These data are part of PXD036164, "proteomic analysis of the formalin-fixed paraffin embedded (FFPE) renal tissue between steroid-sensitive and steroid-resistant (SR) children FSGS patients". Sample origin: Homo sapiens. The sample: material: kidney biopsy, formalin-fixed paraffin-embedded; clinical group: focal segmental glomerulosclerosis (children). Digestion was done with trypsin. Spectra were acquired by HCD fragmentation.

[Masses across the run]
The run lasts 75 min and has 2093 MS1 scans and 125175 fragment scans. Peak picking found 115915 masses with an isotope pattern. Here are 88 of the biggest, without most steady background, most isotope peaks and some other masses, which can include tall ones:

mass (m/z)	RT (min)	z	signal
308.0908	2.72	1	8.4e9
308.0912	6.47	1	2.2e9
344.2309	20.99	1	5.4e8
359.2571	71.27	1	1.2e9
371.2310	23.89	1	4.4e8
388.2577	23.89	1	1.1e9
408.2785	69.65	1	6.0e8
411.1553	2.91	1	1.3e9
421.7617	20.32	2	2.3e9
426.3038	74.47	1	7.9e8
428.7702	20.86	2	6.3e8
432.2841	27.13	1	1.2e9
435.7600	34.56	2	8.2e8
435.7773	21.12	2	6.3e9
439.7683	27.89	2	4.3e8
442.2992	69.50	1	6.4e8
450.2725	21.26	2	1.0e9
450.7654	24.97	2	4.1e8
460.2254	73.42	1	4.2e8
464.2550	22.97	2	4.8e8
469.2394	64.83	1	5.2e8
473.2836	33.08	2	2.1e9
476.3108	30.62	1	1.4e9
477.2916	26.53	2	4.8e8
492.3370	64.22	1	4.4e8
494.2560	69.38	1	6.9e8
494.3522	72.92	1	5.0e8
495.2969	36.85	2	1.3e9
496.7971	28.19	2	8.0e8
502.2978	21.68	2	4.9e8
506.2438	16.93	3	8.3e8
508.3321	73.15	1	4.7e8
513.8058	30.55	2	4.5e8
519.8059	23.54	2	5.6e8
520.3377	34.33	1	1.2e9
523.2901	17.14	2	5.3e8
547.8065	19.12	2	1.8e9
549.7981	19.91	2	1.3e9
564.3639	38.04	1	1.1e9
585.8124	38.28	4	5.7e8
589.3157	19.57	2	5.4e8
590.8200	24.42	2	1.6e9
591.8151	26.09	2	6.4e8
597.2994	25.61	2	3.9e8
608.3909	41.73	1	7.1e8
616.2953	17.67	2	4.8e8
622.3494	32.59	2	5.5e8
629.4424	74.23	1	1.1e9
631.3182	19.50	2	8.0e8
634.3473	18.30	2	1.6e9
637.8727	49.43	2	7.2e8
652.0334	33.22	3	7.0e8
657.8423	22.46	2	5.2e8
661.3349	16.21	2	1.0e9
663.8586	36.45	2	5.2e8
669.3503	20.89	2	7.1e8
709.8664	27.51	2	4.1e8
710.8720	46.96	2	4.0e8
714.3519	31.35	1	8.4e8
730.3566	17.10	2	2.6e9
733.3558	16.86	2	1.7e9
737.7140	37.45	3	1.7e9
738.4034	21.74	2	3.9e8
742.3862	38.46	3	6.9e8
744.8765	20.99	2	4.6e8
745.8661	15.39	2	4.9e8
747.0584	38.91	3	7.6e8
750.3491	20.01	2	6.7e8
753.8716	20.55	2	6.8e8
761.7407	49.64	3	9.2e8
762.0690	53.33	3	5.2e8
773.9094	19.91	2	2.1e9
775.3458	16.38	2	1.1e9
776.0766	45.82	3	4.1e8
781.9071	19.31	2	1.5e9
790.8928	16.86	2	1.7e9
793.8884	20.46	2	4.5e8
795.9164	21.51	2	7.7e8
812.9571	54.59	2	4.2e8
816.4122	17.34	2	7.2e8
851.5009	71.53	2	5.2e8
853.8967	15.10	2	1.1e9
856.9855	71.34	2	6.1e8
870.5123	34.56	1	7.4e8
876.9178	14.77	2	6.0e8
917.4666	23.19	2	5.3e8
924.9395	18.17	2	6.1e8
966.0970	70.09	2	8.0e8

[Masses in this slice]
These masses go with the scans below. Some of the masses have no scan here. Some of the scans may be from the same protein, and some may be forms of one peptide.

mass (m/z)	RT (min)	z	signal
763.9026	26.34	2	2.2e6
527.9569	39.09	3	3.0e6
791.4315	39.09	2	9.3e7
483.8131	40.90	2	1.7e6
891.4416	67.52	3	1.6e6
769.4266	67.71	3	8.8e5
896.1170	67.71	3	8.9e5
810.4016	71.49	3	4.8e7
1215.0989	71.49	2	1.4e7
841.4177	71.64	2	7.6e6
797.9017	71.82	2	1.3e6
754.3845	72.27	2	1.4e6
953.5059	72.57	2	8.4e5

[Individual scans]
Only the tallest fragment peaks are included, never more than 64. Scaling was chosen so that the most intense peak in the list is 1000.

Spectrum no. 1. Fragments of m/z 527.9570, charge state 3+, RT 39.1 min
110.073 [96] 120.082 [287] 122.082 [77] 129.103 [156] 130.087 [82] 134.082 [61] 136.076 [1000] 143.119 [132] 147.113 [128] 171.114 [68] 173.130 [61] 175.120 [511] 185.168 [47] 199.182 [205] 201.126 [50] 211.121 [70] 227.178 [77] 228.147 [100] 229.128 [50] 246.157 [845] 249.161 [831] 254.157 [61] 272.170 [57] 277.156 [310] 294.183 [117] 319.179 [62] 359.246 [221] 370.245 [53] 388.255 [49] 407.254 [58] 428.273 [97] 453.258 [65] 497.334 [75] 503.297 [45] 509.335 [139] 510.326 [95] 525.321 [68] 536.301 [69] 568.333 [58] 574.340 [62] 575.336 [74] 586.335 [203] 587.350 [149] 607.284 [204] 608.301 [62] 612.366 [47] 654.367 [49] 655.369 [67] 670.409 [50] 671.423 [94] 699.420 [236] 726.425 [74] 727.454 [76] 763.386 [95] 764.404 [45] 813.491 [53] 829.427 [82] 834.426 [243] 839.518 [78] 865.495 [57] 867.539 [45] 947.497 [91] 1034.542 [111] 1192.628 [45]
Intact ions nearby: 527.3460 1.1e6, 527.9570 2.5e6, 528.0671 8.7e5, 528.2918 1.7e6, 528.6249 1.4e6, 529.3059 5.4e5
Peptide call: YLLGTSLARPC(+47.98)IAR
Certainty: 85%
Peak labels: 136.076 (immonium Y); 143.119 (internal LG-CO); 171.114 (internal LG); 173.130 (internal SL-CO); 175.120 (y1); 199.182 (internal LL-CO); 201.126 (internal SL); 227.178 (internal LL); 228.147 (y2-H2O); 229.128 (y2-NH3); 246.157 (y2); 249.161 (a2); 277.156 (b2); 359.246 (y3); 607.284 (y5); 763.386 (y6); 834.426 (y7); 947.497 (y8); 1034.542 (y9); 1192.628 (y11)

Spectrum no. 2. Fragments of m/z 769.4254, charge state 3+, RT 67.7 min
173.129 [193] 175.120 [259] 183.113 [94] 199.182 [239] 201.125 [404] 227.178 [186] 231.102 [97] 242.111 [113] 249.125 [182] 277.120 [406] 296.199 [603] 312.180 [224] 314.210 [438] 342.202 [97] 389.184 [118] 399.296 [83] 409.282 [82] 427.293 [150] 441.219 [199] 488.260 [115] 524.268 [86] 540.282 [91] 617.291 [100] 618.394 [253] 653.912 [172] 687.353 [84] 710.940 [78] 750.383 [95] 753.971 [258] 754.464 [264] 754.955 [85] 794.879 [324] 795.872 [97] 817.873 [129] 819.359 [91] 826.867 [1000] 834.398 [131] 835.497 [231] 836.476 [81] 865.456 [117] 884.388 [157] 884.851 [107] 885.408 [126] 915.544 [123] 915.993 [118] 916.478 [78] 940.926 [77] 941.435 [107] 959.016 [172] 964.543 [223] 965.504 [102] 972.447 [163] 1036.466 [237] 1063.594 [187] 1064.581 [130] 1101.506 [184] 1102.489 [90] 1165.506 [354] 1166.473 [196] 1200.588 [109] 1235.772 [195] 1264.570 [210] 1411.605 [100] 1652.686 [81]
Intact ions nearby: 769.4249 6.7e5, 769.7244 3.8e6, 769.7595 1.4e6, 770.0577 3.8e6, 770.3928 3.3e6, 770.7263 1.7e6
Peptide call: FELSC(+57.02)YSLAPQIK(+28.03)VIAPWR
Certainty: 35%
Peak labels: 175.120 (y1); 249.125 (a2); 277.120 (b2); 441.219 (y3-NH3); 618.394 (y10 2+); 653.912 (y11 2+); 753.971 (y13 2+); 835.497 (y14 2+); 915.993 (b16-H2O 2+); 916.478 (b16-NH3 2+); 959.016 (y16 2+); 964.543 (b17-H2O 2+); 1235.772 (y10)

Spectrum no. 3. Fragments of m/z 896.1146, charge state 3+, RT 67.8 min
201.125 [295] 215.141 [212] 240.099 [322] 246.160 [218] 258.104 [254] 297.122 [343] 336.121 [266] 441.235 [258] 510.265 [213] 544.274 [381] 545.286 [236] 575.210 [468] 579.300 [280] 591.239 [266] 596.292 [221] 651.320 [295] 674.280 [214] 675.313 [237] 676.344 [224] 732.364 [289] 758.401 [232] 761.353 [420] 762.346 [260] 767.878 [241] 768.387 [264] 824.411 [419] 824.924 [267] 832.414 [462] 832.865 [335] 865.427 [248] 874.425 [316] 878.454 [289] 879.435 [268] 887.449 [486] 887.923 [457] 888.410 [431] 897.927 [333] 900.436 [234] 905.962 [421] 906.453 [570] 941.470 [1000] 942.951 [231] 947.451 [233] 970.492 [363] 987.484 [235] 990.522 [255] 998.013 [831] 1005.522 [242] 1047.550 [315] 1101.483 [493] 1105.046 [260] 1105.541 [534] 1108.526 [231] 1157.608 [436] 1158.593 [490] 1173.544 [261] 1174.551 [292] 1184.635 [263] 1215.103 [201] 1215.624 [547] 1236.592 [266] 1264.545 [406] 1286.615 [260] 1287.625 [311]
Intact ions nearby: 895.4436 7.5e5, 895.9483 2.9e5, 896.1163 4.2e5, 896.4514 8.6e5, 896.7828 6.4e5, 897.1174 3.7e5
Peptide call: EQGYDVIAYLANIGQK(+28.03)EDFEEAR
Certainty: 80%
Peak labels: 240.099 (b2-H2O); 246.160 (y2); 258.104 (b2); 297.122 (b3-H2O); 336.121 (internal GYD); 575.210 (b5-H2O); 651.320 (y5); 674.280 (b6-H2O); 732.364 (y12 2+); 767.878 (y13 2+); 824.411 (y14 2+); 887.449 (b16-H2O 2+); 905.962 (y15 2+); 941.470 (y16 2+); 998.013 (y17 2+); 1047.550 (y18 2+); 1105.046 (y19 2+); 1105.541 (y19 2+ 13C); 1215.103 (y21 2+); 1236.592 (y10)

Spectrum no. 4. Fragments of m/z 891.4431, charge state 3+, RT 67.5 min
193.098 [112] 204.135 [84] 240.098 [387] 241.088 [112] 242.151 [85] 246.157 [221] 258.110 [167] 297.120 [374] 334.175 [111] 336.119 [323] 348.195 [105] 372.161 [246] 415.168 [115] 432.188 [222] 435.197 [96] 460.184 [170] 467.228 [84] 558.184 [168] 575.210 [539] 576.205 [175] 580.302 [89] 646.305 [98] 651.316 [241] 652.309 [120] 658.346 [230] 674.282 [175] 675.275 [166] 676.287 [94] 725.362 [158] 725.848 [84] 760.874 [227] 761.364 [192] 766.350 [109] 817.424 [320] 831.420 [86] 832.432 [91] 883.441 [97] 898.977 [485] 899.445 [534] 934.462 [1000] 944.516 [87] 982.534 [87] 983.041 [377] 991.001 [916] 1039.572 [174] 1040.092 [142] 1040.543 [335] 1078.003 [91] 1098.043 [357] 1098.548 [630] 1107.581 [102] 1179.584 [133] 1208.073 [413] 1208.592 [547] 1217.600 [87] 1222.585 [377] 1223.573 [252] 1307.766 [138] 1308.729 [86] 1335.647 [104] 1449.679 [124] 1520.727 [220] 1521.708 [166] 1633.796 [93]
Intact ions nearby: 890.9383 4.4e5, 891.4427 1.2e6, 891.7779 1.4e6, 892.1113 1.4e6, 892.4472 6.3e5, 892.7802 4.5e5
Peptide call: EQGYDVIAYLANIGQK(+14.02)EDFEEAR
Certainty: 60%
Other possibilities: EQGYDVIAYLANIGQKE(+14.02)DFEEAR, 20%; EQGYDVIAYLANIGQKED(+14.02)FEEAR, 5%
Peak labels for the leading candidate: 240.098 (b2-H2O); 246.157 (y2); 258.110 (b2); 297.120 (b3-H2O); 336.119 (internal GYD); 460.184 (b4-H2O); 575.210 (b5-H2O); 576.205 (b5-NH3); 651.316 (y5); 674.282 (b6-H2O); 675.275 (b6-NH3); 725.362 (y12 2+); 760.874 (y13 2+); 766.350 (y6); 817.424 (y14 2+); 934.462 (y16 2+); 991.001 (y17 2+); 1040.543 (y18 2+); 1098.043 (y19 2+); 1098.548 (y19 2+ 13C); 1179.584 (y20 2+); 1208.073 (y21 2+); 1222.585 (y10); 1223.573 (b11); 1335.647 (y11); 1449.679 (y12); 1520.727 (y13); 1633.796 (y14)

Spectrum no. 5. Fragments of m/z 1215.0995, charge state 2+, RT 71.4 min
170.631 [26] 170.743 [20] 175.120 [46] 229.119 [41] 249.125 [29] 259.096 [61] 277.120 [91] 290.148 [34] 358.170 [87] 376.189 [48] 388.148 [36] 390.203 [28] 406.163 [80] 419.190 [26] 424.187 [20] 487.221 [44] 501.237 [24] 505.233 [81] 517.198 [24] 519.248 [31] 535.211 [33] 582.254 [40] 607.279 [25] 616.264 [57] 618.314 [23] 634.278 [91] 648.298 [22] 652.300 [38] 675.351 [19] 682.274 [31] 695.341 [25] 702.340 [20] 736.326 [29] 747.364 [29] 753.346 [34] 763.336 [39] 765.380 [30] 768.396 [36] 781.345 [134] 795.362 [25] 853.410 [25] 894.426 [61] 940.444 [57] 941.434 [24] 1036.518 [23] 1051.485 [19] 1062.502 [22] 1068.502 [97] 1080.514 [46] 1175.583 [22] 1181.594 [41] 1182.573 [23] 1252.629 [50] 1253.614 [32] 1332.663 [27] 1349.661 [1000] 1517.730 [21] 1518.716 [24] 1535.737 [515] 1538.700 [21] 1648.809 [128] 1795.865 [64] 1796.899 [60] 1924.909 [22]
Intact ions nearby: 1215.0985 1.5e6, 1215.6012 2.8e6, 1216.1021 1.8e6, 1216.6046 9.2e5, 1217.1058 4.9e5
Peptide call: EFVEEFIWPAIQSSALYEDR
Certainty: 99%
Peak labels: 175.120 (y1); 229.119 (internal VE); 249.125 (a2); 259.096 (internal EE); 277.120 (b2); 290.148 (y2); 376.189 (b3); 390.203 (internal EFI); 406.163 (internal EEF); 419.190 (y3); 487.221 (b4-H2O); 505.233 (b4); 519.248 (internal EEFI); 582.254 (y4); 616.264 (b5-H2O); 634.278 (b5); 675.351 (y12 2+); 695.341 (y5); 753.346 (a6); 763.336 (b6-H2O); 781.345 (b6); 853.410 (y7); 894.426 (b7); 940.444 (y8); 1051.485 (y9-NH3); 1062.502 (b8-H2O); 1068.502 (y9); 1080.514 (b8); 1181.594 (y10); 1252.629 (y11); 1332.663 (y12-NH3); 1517.730 (y13-H2O); 1518.716 (y13-NH3)

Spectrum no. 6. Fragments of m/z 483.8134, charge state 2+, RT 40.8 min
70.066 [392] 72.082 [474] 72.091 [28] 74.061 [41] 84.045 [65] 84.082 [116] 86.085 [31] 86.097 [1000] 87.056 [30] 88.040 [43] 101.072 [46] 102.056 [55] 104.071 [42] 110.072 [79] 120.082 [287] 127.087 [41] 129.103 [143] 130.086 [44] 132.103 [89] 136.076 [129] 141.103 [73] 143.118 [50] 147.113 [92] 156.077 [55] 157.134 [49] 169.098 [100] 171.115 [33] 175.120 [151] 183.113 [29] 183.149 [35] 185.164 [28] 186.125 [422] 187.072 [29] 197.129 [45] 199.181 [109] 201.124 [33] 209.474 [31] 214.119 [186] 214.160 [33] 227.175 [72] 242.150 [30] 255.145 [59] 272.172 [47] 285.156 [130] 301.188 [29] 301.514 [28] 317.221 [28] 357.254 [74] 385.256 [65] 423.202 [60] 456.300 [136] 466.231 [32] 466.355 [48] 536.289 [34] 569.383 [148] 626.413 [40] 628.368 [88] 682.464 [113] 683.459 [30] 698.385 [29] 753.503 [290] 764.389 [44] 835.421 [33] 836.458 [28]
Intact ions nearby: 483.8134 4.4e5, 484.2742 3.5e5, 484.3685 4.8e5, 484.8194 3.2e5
Peptide call: NVALLALPR
Certainty: 99%
Peak labels: 70.066 (immonium P); 72.082 (immonium V); 86.097 (immonium L/I); 87.056 (a1); 143.118 (internal VA-CO); 171.115 (internal VA); 175.120 (y1); 186.125 (a2); 199.181 (internal LL-CO); 214.119 (b2); 227.175 (internal LL); 255.145 (y2-NH3); 272.172 (y2); 285.156 (b3); 385.256 (y3); 456.300 (y4); 569.383 (y5); 682.464 (y6); 753.503 (y7)

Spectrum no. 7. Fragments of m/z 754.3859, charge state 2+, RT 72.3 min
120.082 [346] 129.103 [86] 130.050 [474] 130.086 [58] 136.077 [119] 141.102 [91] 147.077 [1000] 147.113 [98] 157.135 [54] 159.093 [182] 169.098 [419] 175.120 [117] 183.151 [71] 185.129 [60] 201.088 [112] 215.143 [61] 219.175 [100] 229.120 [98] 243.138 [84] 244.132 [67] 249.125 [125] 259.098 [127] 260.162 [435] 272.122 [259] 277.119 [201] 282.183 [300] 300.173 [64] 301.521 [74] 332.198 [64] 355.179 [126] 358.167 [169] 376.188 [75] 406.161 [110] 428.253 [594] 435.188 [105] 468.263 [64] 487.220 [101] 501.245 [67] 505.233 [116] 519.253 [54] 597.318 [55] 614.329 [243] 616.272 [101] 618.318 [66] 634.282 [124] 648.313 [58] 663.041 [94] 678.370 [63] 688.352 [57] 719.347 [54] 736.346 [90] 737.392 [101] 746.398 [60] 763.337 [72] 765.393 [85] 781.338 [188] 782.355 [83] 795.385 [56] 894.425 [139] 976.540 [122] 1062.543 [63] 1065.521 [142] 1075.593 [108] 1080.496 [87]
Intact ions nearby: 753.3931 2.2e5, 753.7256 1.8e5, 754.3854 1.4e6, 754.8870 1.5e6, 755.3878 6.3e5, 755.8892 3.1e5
Compared with scan 5, the neutral mass is about 921.43 Da lighter. Recurring here: that scan's b2, b3, b4, b5, b6, b7 and b8. Moved by the same mass: scan 5's y9 to 147.077 (y1 here), y10 to 260.162 (y2 here).
Peptide call: EFVEEFIWPAIQ
Certainty: 99%
Peak labels: 120.082 (immonium F); 130.050 (y1-NH3); 141.102 (internal PA-CO); 147.077 (y1); 157.135 (internal AI-CO); 159.093 (immonium W); 169.098 (internal PA); 185.129 (internal AI); 229.120 (internal VE); 243.138 (y2-NH3); 249.125 (a2); 260.162 (y2); 277.119 (b2); 282.183 (internal PAI); 300.173 (internal IW); 355.179 (internal WPA); 376.188 (b3); 406.161 (internal EEF); 428.253 (y4); 468.263 (internal IWPA); 487.220 (b4-H2O); 505.233 (b4); 614.329 (y5); 616.272 (b5-H2O); 634.282 (b5); 763.337 (b6-H2O); 781.338 (b6); 894.425 (b7); 1080.496 (b8)

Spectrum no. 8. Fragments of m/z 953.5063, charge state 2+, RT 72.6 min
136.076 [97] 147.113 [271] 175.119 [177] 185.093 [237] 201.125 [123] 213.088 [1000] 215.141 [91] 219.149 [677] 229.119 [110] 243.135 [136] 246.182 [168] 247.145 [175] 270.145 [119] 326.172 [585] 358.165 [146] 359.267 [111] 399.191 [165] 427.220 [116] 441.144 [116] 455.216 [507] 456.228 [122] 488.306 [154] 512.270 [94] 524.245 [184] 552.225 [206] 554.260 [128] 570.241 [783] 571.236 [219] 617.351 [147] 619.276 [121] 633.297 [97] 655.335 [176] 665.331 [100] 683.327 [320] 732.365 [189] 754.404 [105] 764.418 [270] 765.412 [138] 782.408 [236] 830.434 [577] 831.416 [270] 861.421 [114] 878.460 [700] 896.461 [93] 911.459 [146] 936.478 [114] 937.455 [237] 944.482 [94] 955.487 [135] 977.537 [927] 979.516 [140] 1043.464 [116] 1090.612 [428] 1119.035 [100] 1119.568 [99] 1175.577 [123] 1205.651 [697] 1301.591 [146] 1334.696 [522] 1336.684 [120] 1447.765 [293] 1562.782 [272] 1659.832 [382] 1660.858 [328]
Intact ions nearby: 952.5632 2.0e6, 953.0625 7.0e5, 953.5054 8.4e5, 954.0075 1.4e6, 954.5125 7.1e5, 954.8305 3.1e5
Peptide call: FVPDLEDIVNFEELVK
Certainty: 99%
Peak labels: 147.113 (y1); 185.093 (internal PD-CO); 201.125 (internal DL-CO); 213.088 (internal PD); 215.141 (internal LE-CO); 219.149 (a2); 229.119 (internal DL); 243.135 (internal LE); 246.182 (y2); 247.145 (b2); 326.172 (internal PDL); 358.165 (internal DLE); 359.267 (y3); 455.216 (internal PDLE); 488.306 (y4); 570.241 (internal PDLED); 617.351 (y5); 683.327 (b6-H2O); 764.418 (y6); 830.434 (y14 2+); 861.421 (y7-NH3); 878.460 (y7); 911.459 (b8-H2O); 944.482 (precursor-H2O 2+); 977.537 (y8); 1090.612 (y9); 1205.651 (y10); 1334.696 (y11); 1447.765 (y12); 1562.782 (y13); 1659.832 (y14)

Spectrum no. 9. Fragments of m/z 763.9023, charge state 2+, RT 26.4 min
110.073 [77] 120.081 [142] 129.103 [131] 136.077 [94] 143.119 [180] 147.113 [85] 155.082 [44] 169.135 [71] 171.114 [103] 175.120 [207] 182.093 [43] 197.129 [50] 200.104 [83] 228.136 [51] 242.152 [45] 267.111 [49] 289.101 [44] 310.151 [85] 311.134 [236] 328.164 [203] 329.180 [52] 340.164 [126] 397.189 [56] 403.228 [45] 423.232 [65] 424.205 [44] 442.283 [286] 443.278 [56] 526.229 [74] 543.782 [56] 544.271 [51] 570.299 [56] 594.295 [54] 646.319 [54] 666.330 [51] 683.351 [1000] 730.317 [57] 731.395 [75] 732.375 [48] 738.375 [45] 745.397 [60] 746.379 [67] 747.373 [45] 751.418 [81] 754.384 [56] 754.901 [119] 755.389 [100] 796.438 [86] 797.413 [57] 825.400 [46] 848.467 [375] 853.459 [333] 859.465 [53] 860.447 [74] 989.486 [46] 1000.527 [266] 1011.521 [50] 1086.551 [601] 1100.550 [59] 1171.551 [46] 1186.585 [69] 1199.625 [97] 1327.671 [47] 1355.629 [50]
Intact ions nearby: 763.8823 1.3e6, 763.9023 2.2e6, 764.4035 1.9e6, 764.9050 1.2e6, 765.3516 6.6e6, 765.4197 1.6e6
Peptide call: QAQLPETIQDVER
Certainty: 99%
Peak labels: 175.120 (y1); 182.093 (b2-H2O); 200.104 (b2); 310.151 (b3-H2O); 311.134 (b3-NH3); 328.164 (b3); 403.228 (y3); 423.232 (b4-H2O); 543.782 (y9 2+); 646.319 (y5); 754.901 (precursor-H2O 2+); 755.389 (precursor-NH3 2+); 860.447 (y7); 989.486 (y8); 1086.551 (y9); 1199.625 (y10); 1327.671 (y11)

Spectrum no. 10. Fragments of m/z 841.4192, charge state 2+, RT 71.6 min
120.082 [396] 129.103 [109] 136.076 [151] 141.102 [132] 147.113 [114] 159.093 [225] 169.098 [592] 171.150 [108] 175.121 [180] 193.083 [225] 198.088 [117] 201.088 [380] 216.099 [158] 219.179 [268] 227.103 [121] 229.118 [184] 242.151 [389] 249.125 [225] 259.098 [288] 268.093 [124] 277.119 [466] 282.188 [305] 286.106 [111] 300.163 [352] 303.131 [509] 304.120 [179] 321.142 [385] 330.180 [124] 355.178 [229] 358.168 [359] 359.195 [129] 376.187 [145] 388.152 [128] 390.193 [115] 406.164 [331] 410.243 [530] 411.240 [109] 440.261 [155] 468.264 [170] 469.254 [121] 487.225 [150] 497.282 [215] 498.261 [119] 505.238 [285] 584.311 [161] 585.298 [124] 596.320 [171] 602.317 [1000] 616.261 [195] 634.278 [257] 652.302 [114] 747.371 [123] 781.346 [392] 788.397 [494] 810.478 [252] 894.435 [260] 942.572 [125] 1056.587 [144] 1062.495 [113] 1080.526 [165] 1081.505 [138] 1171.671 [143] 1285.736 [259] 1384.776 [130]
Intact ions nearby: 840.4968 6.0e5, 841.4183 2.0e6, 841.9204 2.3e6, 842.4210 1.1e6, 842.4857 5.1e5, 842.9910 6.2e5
Against scan 7, this peptide measures about 174.07 Da heavier. Shared peaks include that scan's b2, b3, b4, b5, b6 and b7. Shifted by that mass: scan 7's y1 to 321.142 (y3 here), y4 to 602.317 (y6 here), y5 to 788.397 (y7 here).
Peptide call: EFVEEFIWPAIQSS
Certainty: 99%
Peak labels: 120.082 (immonium F); 141.102 (internal PA-CO); 159.093 (immonium W); 169.098 (internal PA); 193.083 (y2); 198.088 (internal QS-H2O); 216.099 (internal QS); 229.118 (internal VE); 242.151 (internal IQ); 249.125 (a2); 277.119 (b2); 303.131 (y3-H2O); 304.120 (y3-NH3); 321.142 (y3); 355.178 (internal WPA); 376.187 (b3); 388.152 (internal EEF-H2O); 406.164 (internal EEF); 410.243 (internal PAIQ); 468.264 (internal IWPA); 487.225 (b4-H2O); 505.238 (b4); 584.311 (y6-H2O); 585.298 (y6-NH3); 602.317 (y6); 616.261 (b5-H2O); 634.278 (b5); 781.346 (b6); 788.397 (y7); 894.435 (b7); 1062.495 (b8-H2O); 1080.526 (b8)

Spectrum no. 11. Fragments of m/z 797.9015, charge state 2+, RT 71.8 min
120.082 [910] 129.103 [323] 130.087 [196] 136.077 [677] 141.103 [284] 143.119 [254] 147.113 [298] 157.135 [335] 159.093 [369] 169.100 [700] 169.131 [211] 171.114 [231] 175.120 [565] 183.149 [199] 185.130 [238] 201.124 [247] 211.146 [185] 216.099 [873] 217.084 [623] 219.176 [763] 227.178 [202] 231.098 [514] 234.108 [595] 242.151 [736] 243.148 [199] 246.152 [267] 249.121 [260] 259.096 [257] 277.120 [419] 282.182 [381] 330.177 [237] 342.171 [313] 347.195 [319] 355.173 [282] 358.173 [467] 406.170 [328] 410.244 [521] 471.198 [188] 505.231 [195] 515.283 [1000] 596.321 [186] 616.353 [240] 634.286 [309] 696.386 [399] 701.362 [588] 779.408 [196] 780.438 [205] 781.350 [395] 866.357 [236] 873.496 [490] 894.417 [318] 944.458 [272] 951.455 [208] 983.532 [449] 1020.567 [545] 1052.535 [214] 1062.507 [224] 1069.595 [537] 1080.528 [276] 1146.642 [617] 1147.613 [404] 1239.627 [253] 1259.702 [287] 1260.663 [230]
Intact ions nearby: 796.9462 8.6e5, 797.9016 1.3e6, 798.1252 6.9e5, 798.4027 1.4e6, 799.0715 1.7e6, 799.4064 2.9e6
Compared with scan 7, the neutral mass is about 87.03 Da heavier. The peaks in common include scan 7's b2, b4, b6 and b7. Shifted by that mass: scan 7's y1 to 234.108 (y2 here), y2 to 347.195 (y3 here), y4 to 515.283 (y5 here), y5 to 701.362 (y6 here).
Peptide call: EFVEEFIWPAIQS
Certainty: 98%
Peak labels: 120.082 (immonium F); 159.093 (immonium W); 216.099 (y2-H2O); 217.084 (y2-NH3); 234.108 (y2); 249.121 (a2); 277.120 (b2); 282.182 (internal PAI); 347.195 (y3); 358.173 (b3-H2O); 410.244 (internal PAIQ); 505.231 (b4); 515.283 (y5); 701.362 (y6); 781.350 (b6); 894.417 (b7); 1062.507 (b8-H2O)

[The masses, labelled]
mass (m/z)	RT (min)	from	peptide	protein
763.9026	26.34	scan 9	QAQLPETIQDVER	SLC22A7
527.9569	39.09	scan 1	YLLGTSLARPC(+47.98)IAR	ASS1
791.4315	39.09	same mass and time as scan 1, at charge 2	YLLGTSLARPC(+47.98)IAR	ASS1
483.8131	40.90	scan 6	NVALLALPR	SLC22A7
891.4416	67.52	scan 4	EQGYDVIAYLANIGQK(+14.02)EDFEEAR (site uncertain)	ASS1
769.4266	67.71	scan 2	FELSC(+57.02)YSLAPQIK(+28.03)VIAPWR (only a guess)	ASS1, if the peptide is right
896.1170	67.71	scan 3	EQGYDVIAYLANIGQK(+28.03)EDFEEAR (uncertain)	ASS1, if the peptide is right
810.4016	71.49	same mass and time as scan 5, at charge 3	EFVEEFIWPAIQSSALYEDR	ASS1
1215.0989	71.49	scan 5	EFVEEFIWPAIQSSALYEDR	ASS1
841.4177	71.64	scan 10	EFVEEFIWPAIQSS	ASS1
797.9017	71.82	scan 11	EFVEEFIWPAIQS	ASS1
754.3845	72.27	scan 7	EFVEEFIWPAIQ	ASS1
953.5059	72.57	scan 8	FVPDLEDIVNFEELVK	WASHC4

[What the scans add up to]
- Scans 1, 4, 5, 7, 10 and 11: 6 peptides of Argininosuccinate synthase (ASS1, P00966). These scans cover residues 26-48 and 67-100 of its 412 residues. Scans 2 and 3 may belong here too.
- Scans 6 and 9: 2 peptides of Solute carrier family 22 member 7 (SLC22A7, Q9Y694). These scans cover residues 20-28 and 517-529 of its 548 residues.